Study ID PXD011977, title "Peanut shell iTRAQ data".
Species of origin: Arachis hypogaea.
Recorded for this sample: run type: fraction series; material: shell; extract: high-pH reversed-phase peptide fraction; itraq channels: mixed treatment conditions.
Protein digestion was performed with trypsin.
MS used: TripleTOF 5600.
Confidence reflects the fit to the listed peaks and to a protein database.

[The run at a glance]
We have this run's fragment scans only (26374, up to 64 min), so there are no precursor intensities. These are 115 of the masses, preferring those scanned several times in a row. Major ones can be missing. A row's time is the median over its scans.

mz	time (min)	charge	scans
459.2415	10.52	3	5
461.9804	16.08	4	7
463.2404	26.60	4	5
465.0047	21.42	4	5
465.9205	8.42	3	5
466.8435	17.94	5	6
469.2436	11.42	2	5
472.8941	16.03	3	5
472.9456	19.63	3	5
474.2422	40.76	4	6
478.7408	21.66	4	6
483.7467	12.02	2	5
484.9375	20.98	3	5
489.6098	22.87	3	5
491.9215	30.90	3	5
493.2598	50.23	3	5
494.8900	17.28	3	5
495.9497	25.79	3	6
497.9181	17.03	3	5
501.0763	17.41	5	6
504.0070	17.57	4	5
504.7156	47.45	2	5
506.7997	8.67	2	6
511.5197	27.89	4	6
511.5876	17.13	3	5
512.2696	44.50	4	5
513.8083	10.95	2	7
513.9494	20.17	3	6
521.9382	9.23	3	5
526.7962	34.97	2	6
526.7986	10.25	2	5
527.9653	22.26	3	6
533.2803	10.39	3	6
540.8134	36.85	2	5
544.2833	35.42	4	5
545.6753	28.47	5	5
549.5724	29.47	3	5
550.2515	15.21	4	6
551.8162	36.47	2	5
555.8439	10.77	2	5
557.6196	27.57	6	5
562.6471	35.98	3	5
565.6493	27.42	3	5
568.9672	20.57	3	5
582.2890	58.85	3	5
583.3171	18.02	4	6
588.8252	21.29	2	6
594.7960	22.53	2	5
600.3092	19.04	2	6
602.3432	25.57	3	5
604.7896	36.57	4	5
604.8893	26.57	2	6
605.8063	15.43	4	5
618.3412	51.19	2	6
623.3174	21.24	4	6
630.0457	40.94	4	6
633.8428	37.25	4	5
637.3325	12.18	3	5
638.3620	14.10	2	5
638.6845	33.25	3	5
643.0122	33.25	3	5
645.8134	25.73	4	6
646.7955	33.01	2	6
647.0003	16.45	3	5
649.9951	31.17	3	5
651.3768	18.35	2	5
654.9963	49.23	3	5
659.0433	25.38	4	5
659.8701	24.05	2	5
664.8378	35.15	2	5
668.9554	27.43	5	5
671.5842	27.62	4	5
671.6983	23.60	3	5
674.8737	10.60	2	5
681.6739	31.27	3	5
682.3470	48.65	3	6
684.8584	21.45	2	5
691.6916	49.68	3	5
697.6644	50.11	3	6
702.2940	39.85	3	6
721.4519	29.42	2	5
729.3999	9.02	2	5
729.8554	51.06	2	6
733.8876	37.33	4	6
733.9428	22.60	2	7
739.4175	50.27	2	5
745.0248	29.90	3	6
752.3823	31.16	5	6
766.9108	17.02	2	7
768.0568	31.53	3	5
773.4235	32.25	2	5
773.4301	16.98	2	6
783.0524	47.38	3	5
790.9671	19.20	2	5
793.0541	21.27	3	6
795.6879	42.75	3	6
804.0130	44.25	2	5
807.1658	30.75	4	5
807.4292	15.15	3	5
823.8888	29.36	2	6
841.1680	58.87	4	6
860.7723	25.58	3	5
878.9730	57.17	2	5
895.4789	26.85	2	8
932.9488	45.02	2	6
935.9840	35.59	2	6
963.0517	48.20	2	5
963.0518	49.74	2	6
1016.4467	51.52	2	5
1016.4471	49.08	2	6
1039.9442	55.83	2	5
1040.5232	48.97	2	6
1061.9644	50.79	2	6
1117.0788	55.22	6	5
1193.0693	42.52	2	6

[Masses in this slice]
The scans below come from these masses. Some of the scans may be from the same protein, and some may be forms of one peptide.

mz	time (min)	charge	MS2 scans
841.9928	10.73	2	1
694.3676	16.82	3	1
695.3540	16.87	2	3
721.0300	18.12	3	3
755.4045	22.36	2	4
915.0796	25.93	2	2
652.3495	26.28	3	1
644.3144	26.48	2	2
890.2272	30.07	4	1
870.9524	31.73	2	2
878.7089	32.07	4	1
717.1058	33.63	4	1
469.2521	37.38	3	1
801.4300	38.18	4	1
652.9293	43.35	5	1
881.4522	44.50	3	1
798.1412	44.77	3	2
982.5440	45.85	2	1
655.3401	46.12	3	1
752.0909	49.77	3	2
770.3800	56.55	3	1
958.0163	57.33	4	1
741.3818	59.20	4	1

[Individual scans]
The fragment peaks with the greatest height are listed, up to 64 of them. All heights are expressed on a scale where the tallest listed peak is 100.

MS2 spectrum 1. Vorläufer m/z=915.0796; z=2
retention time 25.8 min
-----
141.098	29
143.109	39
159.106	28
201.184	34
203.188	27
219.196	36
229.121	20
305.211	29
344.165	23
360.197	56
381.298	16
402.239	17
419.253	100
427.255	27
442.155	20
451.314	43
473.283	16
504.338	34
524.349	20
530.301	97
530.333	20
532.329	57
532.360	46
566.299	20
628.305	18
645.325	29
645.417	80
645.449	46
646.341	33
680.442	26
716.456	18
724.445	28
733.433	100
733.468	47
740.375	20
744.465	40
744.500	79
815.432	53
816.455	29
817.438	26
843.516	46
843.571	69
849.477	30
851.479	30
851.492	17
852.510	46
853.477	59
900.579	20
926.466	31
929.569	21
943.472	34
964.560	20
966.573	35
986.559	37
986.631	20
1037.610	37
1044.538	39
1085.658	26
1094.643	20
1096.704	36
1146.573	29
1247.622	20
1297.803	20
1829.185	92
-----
Assigned peaks: 451.314: y1, 929.569: y6, 1085.658: y8, 1297.803: y10, 419.253: b1, 645.417: b3, 744.500: b4, 843.571: b5, 900.579: b6, 1096.704: b8, 504.338: a2, 305.211: tag ion
Rank 1: (+304.21)-NILVVGPVPGQK(+304.21)
Certainty: very high
From: Cytochrome f (petA, A0A191UJ85)

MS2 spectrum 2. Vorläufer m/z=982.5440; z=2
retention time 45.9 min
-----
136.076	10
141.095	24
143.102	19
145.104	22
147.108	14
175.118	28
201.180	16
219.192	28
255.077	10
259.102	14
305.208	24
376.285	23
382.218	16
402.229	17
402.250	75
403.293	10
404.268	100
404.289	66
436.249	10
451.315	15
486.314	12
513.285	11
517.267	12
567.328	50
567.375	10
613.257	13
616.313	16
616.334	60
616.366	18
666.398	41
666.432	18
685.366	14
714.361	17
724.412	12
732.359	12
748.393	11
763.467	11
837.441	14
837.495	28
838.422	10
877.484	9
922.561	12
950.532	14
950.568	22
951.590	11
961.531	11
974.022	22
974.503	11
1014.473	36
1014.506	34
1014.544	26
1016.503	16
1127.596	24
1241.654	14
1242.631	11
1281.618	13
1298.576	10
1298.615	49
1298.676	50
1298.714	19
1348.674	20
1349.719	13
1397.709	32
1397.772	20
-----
Assigned peaks: 175.118: y1, 402.250: y3, 517.267: y4, 616.334: y5, 1014.506: y8, 1127.596: y9, 1241.654: y10, 1298.676: y11, 1397.709: y12, 404.289: b1, 837.495: b5, 950.568: b6, 1281.618: y11-17, 376.285: a1, 974.022: precursor-17^2+, 136.076: imm. Y
Rank 1: (+304.21)-VYVGNLPWDVDNIR
Certainty: very high
From: RRM domain-containing protein (Ahy_B01g054087, A0A445AT93)

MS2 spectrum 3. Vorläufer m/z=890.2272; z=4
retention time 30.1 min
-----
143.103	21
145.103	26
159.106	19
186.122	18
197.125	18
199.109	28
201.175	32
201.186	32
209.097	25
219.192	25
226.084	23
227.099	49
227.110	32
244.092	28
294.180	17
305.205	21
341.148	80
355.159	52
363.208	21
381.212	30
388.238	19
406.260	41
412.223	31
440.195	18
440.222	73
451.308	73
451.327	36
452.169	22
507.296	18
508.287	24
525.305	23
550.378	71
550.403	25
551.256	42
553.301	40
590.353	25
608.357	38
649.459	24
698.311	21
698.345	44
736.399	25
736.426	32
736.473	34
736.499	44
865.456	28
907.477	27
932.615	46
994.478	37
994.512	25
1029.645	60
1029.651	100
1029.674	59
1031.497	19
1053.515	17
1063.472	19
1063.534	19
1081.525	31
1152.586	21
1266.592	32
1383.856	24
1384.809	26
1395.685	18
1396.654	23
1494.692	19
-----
Assigned peaks: 451.327: y1, 550.378: y2, 649.459: y3, 736.499: y4, 932.615: y6, 1029.651: y7, 406.260: b1, 608.357: b3, 736.426: b4, 865.456: b5, 994.512: b6, 1081.525: b7, 1152.586: b8, 1266.592: b9, 590.353: b3-18, 1063.534: b7-18, 294.180: internal PPV, 341.148: internal PEN, 381.212: internal PPVS, 553.301: internal PENVL
Rank 1: (+304.21)-TTTQEESANEVQPENVLPEQPPVSVVK(+304.21)
Certainty: very high
From: Protein SGT1 homolog (Ahy_B05g073887, A0A444YXB6)

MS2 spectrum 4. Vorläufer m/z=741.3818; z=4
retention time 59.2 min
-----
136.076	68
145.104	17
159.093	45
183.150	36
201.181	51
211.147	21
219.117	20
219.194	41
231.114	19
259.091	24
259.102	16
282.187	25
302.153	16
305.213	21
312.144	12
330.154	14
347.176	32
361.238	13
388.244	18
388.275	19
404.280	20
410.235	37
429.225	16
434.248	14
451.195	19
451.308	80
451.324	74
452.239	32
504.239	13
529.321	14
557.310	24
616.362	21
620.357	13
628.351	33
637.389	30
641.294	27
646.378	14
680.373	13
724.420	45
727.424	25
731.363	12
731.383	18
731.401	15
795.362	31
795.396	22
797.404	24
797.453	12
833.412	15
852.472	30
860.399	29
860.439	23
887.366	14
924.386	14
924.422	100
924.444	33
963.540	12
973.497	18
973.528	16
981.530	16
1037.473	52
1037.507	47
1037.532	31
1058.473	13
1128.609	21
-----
Assigned peaks: 451.324: y1, 637.389: y2, 724.420: y3, 852.472: y5, 981.530: y6, 1128.609: y7, 963.540: y15^2+, 452.239: b1, 795.396: b4, 924.422: b5, 1037.507: b6, 620.357: y2-17, 731.383: b4-64, 410.235: internal PLAQ, 159.093: imm. W, 305.213: tag ion
Rank 1: (+304.21)-M(+15.99)LDDEIPLAQFAVAFEGASWK(+304.21)
Certainty: very high
From: mitochondrial processing peptidase (Ahy_A07g035393, A0A445CDV5)

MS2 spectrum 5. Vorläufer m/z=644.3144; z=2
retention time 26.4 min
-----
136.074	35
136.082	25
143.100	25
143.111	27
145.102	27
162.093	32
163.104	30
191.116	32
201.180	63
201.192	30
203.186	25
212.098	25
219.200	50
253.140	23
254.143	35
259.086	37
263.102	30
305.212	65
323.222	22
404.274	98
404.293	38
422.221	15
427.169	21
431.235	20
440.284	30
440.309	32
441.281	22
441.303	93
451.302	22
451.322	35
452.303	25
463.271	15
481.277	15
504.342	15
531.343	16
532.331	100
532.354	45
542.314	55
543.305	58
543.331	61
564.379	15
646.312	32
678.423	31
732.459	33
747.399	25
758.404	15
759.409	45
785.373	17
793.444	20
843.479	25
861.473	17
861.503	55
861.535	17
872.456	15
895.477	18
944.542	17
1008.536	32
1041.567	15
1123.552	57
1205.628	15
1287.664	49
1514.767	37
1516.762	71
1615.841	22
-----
Assigned peaks: 427.169: y3, 404.274: b1, 532.331: b2, 732.459: b4, 861.503: b5, 1008.536: b6, 263.102: y2-17, 843.479: b5-18, 944.542: b6-64, 504.342: a2, 1287.664: precursor, 305.212: tag ion
Rank 1: (+304.21)-VQLSEM(+15.99)NF
Certainty: very high
From: Cytochrome f (petA, A0A191UJ85)

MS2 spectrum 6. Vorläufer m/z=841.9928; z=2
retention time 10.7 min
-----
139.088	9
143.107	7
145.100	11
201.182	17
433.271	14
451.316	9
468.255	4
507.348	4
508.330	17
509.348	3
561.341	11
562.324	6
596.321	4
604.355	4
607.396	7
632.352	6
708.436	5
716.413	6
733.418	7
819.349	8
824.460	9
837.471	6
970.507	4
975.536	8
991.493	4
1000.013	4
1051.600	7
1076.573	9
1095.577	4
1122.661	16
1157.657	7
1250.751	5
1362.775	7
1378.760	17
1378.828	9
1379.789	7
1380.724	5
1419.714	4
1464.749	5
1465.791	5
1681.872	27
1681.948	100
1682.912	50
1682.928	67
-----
Assigned peaks: 451.316: y1, 508.330: y2, 607.396: y3, 1122.661: y8, 1250.751: y9, 433.271: b1, 561.341: b2, 733.418: b4, 975.536: b6, 1076.573: b7, 1157.657: b8-18
Rank 1: (+304.21)-QQATLETVGK(+304.21)
Certainty: very high
From: Glucose-6-phosphate isomerase (Ahy_B10g105390, A0A444X813)

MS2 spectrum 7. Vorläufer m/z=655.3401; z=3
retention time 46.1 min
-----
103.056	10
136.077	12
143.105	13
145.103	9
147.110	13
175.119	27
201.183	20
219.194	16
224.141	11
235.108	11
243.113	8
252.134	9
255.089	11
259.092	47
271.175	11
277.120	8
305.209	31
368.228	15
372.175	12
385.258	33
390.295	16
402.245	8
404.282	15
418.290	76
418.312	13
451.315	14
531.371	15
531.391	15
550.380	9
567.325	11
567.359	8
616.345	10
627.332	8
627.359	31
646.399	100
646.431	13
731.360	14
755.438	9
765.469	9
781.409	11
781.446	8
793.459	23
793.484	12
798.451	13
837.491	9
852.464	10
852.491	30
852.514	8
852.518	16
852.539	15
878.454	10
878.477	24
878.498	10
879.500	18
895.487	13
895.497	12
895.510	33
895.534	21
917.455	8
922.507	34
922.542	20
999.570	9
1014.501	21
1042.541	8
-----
The same neutral mass as scan 2, at another charge and at about the same time. The peaks in common include that scan's b1, b5, y1, y3, y5 and y8.
Assigned peaks: 175.119: y1, 402.245: y3, 616.345: y5, 731.360: y6, 917.455: y7, 1014.501: y8, 404.282: b1, 837.491: b5, 271.175: y2-17, 136.077: imm. Y
Rank 1: (+304.21)-VYVGNLPWDVDNIR
Certainty: high
From: RRM domain-containing protein (Ahy_B01g054087, A0A445AT93)

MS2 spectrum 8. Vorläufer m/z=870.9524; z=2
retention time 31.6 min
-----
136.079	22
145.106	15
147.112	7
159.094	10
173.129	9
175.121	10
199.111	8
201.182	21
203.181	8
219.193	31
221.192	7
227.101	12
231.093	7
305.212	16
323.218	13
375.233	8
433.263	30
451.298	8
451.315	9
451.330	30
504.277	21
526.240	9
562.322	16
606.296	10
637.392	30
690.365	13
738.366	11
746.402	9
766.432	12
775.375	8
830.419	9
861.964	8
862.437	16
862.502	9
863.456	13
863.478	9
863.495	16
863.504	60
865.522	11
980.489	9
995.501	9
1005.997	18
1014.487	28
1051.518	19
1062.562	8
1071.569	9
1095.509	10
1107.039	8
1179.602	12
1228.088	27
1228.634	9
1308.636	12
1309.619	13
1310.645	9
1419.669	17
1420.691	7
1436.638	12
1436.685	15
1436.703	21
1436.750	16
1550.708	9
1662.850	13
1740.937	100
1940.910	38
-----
Assigned peaks: 175.121: y1, 375.233: y3, 504.277: y4, 746.402: y6, 980.489: y8, 1179.602: y10, 1308.636: y11, 433.263: b1, 562.322: b2, 690.365: b3, 995.501: b6, 830.419: b5-18, 861.964: precursor-18^2+, 862.437: precursor-17^2+, 305.212: tag ion
Rank 1: (+304.21)-QEQASFIEEISR
Certainty: very high
From: EndoU domain-containing protein (Ahy_A01g003060, A0A445ESH5)

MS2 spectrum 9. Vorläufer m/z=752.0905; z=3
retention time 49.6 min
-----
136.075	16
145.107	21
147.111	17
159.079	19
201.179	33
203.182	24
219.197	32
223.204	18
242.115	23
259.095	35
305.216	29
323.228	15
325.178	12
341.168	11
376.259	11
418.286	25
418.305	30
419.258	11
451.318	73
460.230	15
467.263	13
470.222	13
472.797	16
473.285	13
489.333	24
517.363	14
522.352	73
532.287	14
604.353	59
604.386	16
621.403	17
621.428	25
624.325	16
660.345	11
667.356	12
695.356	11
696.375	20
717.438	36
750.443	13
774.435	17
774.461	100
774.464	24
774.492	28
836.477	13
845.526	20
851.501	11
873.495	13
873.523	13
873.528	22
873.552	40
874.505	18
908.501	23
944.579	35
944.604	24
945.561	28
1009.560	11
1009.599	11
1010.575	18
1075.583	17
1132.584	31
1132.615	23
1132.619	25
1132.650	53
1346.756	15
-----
Assigned peaks: 451.318: y1, 522.352: y2, 621.428: y3, 851.501: y5, 1009.599: y7, 418.305: b1, 489.333: b2, 604.353: b3, 717.438: b4, 774.464: b5, 873.528: b6, 944.579: b7, 1132.619: b9, 1346.756: b11, 604.386: y3-17
Rank 1: (+304.21)-LADIGVAMGITGTEVAK(+304.21)
Certainty: very high
From: P-type Ca(2+) transporter (Ahy_A06g026061, A0A445CJB1)

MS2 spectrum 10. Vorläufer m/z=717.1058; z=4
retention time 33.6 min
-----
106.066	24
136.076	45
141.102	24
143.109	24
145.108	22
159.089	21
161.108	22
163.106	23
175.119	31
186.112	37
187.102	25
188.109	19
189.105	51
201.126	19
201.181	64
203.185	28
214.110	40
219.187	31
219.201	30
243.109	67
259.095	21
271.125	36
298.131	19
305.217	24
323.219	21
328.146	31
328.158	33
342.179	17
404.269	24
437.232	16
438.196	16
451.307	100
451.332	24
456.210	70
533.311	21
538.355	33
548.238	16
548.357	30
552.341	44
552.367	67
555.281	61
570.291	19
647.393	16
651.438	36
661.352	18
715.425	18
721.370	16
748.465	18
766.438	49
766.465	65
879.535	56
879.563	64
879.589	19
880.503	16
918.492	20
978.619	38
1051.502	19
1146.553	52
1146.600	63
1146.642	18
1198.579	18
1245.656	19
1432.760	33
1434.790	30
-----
Assigned peaks: no assignments
Rank 1: unknown

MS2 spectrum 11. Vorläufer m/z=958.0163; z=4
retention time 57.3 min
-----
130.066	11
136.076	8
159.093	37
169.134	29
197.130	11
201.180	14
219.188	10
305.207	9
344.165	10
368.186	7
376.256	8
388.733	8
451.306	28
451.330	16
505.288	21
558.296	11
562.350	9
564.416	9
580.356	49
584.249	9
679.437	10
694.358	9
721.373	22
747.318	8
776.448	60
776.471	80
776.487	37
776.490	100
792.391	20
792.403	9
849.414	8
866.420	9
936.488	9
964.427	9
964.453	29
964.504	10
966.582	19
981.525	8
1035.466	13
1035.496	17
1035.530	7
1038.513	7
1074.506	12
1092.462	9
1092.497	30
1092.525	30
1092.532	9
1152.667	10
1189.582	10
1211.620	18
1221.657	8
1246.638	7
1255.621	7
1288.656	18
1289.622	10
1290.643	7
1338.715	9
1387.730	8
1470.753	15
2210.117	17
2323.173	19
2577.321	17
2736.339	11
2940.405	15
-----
Assigned peaks: 580.356: y2, 679.437: y3, 776.487: y4, 1221.657: y19^2+, 376.256: b1, 505.288: b2, 721.373: b4, 792.403: b5, 849.414: b6, 964.453: b7, 1035.496: b8, 1092.525: b9, 1189.582: b10, 1288.656: b11, 1387.730: b12, 2210.117: b19, 2323.173: b20, 1211.620: b21^2+, 2940.405: b26, 1470.753: b26^2+, 562.350: y2-18, 1074.506: b9-18, 1246.638: b22-17^2+, 159.093: imm. W
Rank 1: (+304.21)-AESEAGDAGPVVTEVDIQHIVSSWTGIPVEK(+304.21)
Certainty: very high
From: UVR domain-containing protein (Ahy_B03g063911, A0A444ZYU1)

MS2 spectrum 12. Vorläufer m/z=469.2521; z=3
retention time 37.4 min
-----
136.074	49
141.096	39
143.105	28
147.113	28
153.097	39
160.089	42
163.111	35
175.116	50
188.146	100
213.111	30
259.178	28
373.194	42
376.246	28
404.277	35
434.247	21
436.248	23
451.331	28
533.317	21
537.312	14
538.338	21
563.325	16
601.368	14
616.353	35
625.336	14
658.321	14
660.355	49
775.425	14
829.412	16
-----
Assigned peaks: no assignments
Rank 1: not identified

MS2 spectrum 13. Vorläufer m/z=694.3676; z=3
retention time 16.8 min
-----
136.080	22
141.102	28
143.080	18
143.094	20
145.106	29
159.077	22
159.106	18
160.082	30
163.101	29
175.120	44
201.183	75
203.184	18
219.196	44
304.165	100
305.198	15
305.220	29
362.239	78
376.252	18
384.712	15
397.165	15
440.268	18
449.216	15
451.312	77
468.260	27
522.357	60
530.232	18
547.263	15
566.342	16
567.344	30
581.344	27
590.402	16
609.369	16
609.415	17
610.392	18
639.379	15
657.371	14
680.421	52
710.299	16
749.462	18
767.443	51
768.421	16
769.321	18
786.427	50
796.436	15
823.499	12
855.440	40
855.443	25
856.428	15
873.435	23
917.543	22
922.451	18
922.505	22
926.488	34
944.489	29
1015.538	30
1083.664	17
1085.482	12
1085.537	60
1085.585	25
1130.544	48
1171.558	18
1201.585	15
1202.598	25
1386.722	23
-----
Assigned peaks: 451.312: y1, 522.357: y2, 305.198: y3^2+, 680.421: y4, 767.443: y5, 362.239: b1, 786.427: b5, 944.489: b7, 1015.538: b8, 1130.544: b9, 1201.585: b10, 639.379: b4-18, 768.421: b5-18, 855.443: b6-18, 926.488: b7-18
Rank 1: (+304.21)-GPPTESAADALSASAK(+304.21)
Certainty: very high
From: Importin N-terminal domain-containing protein (Ahy_B03g065670, A0A445A258)

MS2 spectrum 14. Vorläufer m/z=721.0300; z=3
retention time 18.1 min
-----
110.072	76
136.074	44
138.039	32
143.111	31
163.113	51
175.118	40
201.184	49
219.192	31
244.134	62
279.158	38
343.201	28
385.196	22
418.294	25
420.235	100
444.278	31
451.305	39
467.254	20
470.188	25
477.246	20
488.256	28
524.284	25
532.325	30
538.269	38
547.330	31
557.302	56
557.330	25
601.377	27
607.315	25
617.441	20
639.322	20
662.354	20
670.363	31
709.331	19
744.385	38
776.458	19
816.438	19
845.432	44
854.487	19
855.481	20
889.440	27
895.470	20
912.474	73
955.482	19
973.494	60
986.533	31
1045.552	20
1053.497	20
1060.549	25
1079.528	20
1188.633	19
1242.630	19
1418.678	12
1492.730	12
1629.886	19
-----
Assigned peaks: 175.118: y1, 607.315: y5, 744.385: y6, 845.432: y7, 973.494: y8, 420.235: b1, 557.302: b2, 279.158: b2^2+, 912.474: b5, 538.269: b6^2+, 1188.633: b7, 955.482: y8-18, 895.470: b5-17, 343.201: internal IQT, 110.072: imm. H, 136.074: imm. Y
Rank 1: (+304.21)-DHLQNYIQTHYTAPR
Certainty: very high
From: mitochondrial processing peptidase (Ahy_A07g035393, A0A445CDV5)

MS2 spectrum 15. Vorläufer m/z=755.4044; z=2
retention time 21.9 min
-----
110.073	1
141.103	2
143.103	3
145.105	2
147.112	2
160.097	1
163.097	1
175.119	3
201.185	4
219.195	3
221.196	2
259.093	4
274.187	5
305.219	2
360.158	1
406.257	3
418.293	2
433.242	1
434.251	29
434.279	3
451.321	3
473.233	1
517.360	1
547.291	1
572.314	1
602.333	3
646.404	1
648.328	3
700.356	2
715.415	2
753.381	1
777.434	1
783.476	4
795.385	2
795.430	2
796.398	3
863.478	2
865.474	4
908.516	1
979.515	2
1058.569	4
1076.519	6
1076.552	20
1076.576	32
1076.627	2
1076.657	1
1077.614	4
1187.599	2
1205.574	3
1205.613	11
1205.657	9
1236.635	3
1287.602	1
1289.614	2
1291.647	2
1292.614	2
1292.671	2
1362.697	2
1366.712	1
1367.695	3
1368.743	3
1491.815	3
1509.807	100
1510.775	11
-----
Assigned peaks: 175.119: y1, 274.187: y2, 547.291: y5, 648.328: y6, 795.385: y7, 979.515: y9, 1076.576: y10, 434.251: b1, 602.333: b3, 715.415: b4, 1236.635: b9, 473.233: y4-17, 1058.569: y10-18, 406.257: a1, 1509.807: precursor, 433.242: internal AIFT
Rank 1: (+304.21)-EPAIFTGSEVR
Certainty: very high
From: mitochondrial processing peptidase (Ahy_A07g035393, A0A445CDV5)

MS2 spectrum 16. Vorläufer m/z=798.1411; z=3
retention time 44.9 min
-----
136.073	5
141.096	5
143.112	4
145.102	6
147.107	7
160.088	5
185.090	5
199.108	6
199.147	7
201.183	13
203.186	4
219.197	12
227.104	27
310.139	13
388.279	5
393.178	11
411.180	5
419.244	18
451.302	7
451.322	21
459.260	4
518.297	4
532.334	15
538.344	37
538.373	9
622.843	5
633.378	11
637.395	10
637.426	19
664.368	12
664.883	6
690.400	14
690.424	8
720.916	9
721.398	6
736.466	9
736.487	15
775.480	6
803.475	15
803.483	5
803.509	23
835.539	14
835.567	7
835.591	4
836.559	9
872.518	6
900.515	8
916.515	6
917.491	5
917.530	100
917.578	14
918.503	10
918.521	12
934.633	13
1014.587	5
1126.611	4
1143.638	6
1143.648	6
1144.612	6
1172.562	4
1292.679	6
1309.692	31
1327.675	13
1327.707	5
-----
Assigned peaks: 451.322: y1, 538.344: y2, 637.426: y3, 736.487: y4, 835.567: y5, 934.633: y6, 532.334: b2, 633.378: b3, 690.400: b4, 803.483: b5, 917.530: b6, 1014.587: b7, 1143.638: b8, 900.515: b6-17, 1126.611: b8-17, 1327.707: b10-18
Rank 1: (+304.21)-NITGLNPETTLVVVVSK(+304.21)
Certainty: very high
From: Glucose-6-phosphate isomerase (Ahy_B10g105390, A0A444X813)

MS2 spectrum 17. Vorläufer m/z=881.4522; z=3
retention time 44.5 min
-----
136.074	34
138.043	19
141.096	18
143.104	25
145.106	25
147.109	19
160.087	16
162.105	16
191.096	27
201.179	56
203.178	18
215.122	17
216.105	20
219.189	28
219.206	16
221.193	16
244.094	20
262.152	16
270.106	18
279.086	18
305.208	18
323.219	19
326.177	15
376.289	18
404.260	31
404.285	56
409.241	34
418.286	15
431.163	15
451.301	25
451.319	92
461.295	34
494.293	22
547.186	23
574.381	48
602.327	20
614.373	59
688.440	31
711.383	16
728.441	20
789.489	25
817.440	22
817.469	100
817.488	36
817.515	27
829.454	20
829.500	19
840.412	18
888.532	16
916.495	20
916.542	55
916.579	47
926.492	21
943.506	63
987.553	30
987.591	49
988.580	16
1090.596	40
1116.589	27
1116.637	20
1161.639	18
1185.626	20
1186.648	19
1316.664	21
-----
Assigned peaks: 451.319: y1, 614.373: y2, 943.506: y5, 1090.596: y6, 1161.639: y7, 404.285: b1, 461.295: b2, 574.381: b3, 688.440: b4, 817.469: b5, 916.542: b6, 987.591: b7, 1116.637: b8, 926.492: y5-17, 1185.626: b9-18, 1186.648: b9-17, 1316.664: b10-18, 376.289: a1, 244.094: internal NE, 279.086: internal MM(+15.99), 136.074: imm. Y
Rank 1: (+304.21)-VGINEVAESMM(+15.99)AFNTNYK(+304.21)
Certainty: low
Other candidates: (+304.21)-VGINEVAESM(+15.99)MAFNTNYK(+304.21) [low]
From: mitochondrial processing peptidase (Ahy_A07g035393, A0A445CDV5)

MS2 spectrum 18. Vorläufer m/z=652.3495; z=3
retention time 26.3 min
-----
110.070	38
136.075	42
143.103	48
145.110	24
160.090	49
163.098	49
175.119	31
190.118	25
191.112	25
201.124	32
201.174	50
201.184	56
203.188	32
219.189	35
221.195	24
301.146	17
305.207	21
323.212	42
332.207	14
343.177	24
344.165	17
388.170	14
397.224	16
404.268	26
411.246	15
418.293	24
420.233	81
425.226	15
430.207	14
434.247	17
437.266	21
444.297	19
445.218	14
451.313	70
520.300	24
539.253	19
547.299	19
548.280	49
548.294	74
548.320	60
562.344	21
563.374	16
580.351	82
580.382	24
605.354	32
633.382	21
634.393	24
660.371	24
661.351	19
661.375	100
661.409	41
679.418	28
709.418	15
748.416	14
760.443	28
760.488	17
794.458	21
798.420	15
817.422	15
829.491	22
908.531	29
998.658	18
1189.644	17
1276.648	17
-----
Assigned peaks: 451.313: y1, 580.351: y2, 679.418: y3, 794.458: y4, 420.233: b1, 548.294: b2, 661.375: b3, 760.443: b4, 1276.648: b9, 562.344: y2-18, 661.409: y3-18, 520.300: a2, 633.382: a3, 305.207: tag ion
Rank 1: (+304.21)-DQIVSSLNDVEK(+304.21)
Certainty: very high
From: Rhodanese domain-containing protein (Ahy_A01g000286, A0A445EJR8)

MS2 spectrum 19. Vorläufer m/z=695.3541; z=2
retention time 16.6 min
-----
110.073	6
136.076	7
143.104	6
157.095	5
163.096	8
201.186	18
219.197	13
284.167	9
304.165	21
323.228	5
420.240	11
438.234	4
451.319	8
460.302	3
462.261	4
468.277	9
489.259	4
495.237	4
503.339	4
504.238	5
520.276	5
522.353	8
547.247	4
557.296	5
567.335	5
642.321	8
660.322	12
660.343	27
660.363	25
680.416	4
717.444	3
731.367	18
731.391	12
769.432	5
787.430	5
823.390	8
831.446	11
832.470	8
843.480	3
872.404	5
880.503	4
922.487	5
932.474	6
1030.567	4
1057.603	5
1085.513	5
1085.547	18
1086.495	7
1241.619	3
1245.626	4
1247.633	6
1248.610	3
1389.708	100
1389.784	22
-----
Assigned peaks: 304.165: y2, 547.247: y4, 823.390: y6, 468.277: b1, 567.335: b2, 680.416: b3, 843.480: b4, 136.076: imm. Y
Rank 1: (+304.21)-YVLYQDER
Certainty: high
From: Uncharacterized protein (Ahy_A10g046936, A0A445B100)

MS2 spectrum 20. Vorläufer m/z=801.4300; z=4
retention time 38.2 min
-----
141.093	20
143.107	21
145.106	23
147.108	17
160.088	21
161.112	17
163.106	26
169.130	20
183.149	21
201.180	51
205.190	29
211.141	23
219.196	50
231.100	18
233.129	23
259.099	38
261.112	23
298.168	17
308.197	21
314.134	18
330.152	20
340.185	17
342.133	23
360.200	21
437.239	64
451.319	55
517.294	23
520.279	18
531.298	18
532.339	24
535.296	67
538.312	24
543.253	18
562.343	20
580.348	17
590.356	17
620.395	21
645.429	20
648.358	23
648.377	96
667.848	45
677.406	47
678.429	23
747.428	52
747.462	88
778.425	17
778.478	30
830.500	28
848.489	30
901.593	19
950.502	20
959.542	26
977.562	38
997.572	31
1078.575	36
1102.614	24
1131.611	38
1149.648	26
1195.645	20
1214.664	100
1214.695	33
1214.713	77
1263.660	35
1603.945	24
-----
Assigned peaks: 451.319: y1, 580.348: y2, 677.406: y3, 1214.695: y8, 535.296: b2, 648.377: b3, 747.462: b4, 848.489: b5, 977.562: b6, 1078.575: b7, 1149.648: b8, 1263.660: b9, 562.343: y2-18, 517.294: b2-18, 830.500: b5-18, 959.542: b6-18, 1131.611: b8-18, 620.395: a3, 340.185: internal PIE
Rank 1: (+304.21)-TEIVTETANAEETVPVPPIETPEK(+304.21)
Certainty: high
From: inorganic diphosphatase (Ahy_B06g082007, A0A444YMT7)

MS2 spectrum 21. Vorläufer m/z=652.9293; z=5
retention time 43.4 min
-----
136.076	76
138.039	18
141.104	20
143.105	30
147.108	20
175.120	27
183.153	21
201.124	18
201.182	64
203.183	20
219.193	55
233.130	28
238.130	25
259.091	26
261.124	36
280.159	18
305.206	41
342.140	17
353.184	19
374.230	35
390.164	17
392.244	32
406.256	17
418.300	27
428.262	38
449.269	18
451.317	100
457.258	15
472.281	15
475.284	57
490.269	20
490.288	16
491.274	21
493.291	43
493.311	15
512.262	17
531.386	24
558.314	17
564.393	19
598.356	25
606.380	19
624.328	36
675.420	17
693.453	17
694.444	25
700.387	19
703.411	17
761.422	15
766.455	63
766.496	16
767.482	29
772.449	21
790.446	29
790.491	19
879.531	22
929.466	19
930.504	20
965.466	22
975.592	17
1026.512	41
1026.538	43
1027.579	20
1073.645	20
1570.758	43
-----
Assigned peaks: 175.120: y1, 490.269: y4, 929.466: y9, 1026.538: y10, 392.244: b1, 493.291: b2, 790.446: b5, 475.284: b2-18, 772.449: b5-18, 353.184: internal PPAS, 136.076: imm. Y
Rank 1: (+304.21)-STPLSPYTMYEDLK(+304.21)PPASPSPAFR
Certainty: high
From: NAD(P)-binding domain-containing protein (Ahy_B03g068152, A0A445A8S7)

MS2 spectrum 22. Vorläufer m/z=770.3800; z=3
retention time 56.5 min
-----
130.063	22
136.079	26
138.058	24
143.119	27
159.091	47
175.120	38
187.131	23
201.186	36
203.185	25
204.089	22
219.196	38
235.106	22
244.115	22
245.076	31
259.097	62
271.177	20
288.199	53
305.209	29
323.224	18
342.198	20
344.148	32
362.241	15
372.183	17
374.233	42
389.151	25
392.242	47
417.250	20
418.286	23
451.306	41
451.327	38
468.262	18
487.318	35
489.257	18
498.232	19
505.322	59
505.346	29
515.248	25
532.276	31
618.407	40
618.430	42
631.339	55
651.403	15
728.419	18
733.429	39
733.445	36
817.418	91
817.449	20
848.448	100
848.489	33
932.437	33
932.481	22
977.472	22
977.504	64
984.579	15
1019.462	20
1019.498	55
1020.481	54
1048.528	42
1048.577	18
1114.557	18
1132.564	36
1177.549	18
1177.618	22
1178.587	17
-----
Assigned peaks: 175.120: y1, 288.199: y2, 417.250: y3, 532.276: y4, 631.339: y5, 817.418: y6, 932.437: y7, 1019.462: y8, 1132.564: y9, 392.242: b1, 505.322: b2, 618.407: b3, 733.445: b4, 848.448: b5, 977.504: b6, 1048.528: b7, 271.177: y2-17, 515.248: y4-17, 1114.557: y9-18, 487.318: b2-18, 342.198: internal LID, 159.091: imm. W, 305.209: tag ion
Rank 1: (+304.21)-SLIDDEAELSDWVDEIR
Certainty: very high
From: ATP-dependent RNA helicase (Ahy_A08g041084, A0A445C1K7)

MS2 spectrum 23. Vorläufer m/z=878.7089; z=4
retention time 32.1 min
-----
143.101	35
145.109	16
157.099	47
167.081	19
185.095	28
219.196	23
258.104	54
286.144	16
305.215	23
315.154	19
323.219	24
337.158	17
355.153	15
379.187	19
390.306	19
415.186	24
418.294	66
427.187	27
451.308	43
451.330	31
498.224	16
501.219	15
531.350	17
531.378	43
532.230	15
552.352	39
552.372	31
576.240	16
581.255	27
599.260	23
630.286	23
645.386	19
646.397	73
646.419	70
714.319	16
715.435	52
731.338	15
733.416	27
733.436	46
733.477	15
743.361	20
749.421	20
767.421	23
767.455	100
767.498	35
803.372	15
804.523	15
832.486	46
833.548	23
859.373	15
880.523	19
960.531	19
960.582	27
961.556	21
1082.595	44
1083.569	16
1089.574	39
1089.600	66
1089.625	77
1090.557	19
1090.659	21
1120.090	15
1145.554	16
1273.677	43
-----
Assigned peaks: 552.372: y2, 767.455: y4, 1082.595: y7, 418.294: b1, 531.378: b2, 646.419: b3, 733.436: b4, 960.582: b6, 1089.600: b7, 1273.677: b9, 715.435: b4-18, 390.306: a1, 599.260: internal PSPSET
Rank 1: (+304.21)-IIDSVQEPSPSETPSSTQEIDSISQTK(+304.21)
Certainty: high
From: NAD(P)-binding domain-containing protein (Ahy_B03g068152, A0A445A8S7)

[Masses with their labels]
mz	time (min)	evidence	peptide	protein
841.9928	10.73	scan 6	(+304.21)-QQATLETVGK(+304.21)	Glucose-6-phosphate isomerase (A0A444X813)
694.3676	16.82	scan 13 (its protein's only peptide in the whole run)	(+304.21)-GPPTESAADALSASAK(+304.21)	Importin N-terminal domain-containing protein (A0A445A258) (rests on one peptide)
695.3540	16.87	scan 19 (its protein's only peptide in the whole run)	(+304.21)-YVLYQDER	Uncharacterized protein (A0A445B100) (rests on one peptide)
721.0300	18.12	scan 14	(+304.21)-DHLQNYIQTHYTAPR	mitochondrial processing peptidase (A0A445CDV5)
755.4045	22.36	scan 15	(+304.21)-EPAIFTGSEVR	mitochondrial processing peptidase (A0A445CDV5)
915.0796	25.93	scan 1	(+304.21)-NILVVGPVPGQK(+304.21)	petA
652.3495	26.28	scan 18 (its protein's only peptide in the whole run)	(+304.21)-DQIVSSLNDVEK(+304.21)	Rhodanese domain-containing protein (A0A445EJR8) (rests on one peptide)
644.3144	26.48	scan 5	(+304.21)-VQLSEM(+15.99)NF	petA
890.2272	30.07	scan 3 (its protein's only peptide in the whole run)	(+304.21)-TTTQEESANEVQPENVLPEQPPVSVVK(+304.21)	Protein SGT1 homolog (A0A444YXB6) (rests on one peptide)
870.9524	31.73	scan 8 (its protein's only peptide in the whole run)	(+304.21)-QEQASFIEEISR	EndoU domain-containing protein (A0A445ESH5) (rests on one peptide)
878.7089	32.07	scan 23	(+304.21)-IIDSVQEPSPSETPSSTQEIDSISQTK(+304.21)	NAD(P)-binding domain-containing protein (A0A445A8S7)
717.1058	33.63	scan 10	unknown	-
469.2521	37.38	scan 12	unknown	-
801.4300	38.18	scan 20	(+304.21)-TEIVTETANAEETVPVPPIETPEK(+304.21)	inorganic diphosphatase (A0A444YMT7)
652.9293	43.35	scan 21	(+304.21)-STPLSPYTMYEDLK(+304.21)PPASPSPAFR	NAD(P)-binding domain-containing protein (A0A445A8S7)
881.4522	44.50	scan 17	(+304.21)-VGINEVAESMM(+15.99)AFNTNYK(+304.21) (site uncertain)	mitochondrial processing peptidase (A0A445CDV5)
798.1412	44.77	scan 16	(+304.21)-NITGLNPETTLVVVVSK(+304.21)	Glucose-6-phosphate isomerase (A0A444X813)
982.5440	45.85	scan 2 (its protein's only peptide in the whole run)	(+304.21)-VYVGNLPWDVDNIR	RRM domain-containing protein (A0A445AT93) (rests on one peptide)
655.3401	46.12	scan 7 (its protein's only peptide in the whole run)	(+304.21)-VYVGNLPWDVDNIR	RRM domain-containing protein (A0A445AT93) (rests on one peptide)
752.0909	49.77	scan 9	(+304.21)-LADIGVAMGITGTEVAK(+304.21)	P-type Ca(2+) transporter (A0A445CJB1)
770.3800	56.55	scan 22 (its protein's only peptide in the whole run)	(+304.21)-SLIDDEAELSDWVDEIR	ATP-dependent RNA helicase (A0A445C1K7) (rests on one peptide)
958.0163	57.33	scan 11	(+304.21)-AESEAGDAGPVVTEVDIQHIVSSWTGIPVEK(+304.21)	UVR domain-containing protein (A0A444ZYU1)
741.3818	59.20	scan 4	(+304.21)-M(+15.99)LDDEIPLAQFAVAFEGASWK(+304.21)	mitochondrial processing peptidase (A0A445CDV5)

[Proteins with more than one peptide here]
- Scans 1 and 5: 2 peptides of Cytochrome f (petA, A0A191UJ85). These scans cover residues 146-157 and 313-320 of its 320 residues.
- Scans 4, 14, 15 and 17: 4 peptides of mitochondrial processing peptidase (Ahy_A07g035393, A0A445CDV5). These scans cover residues 263-277, 316-347 and 382-399 of its 530 residues.
- Scans 6 and 16: 2 peptides of Glucose-6-phosphate isomerase (Ahy_B10g105390, A0A444X813). These scans cover residues 55-64 and 197-213 of its 568 residues.
- Scans 21 and 23: 2 peptides of NAD(P)-binding domain-containing protein (Ahy_B03g068152, A0A445A8S7). These scans cover residues 415-441 and 550-573 of its 575 residues.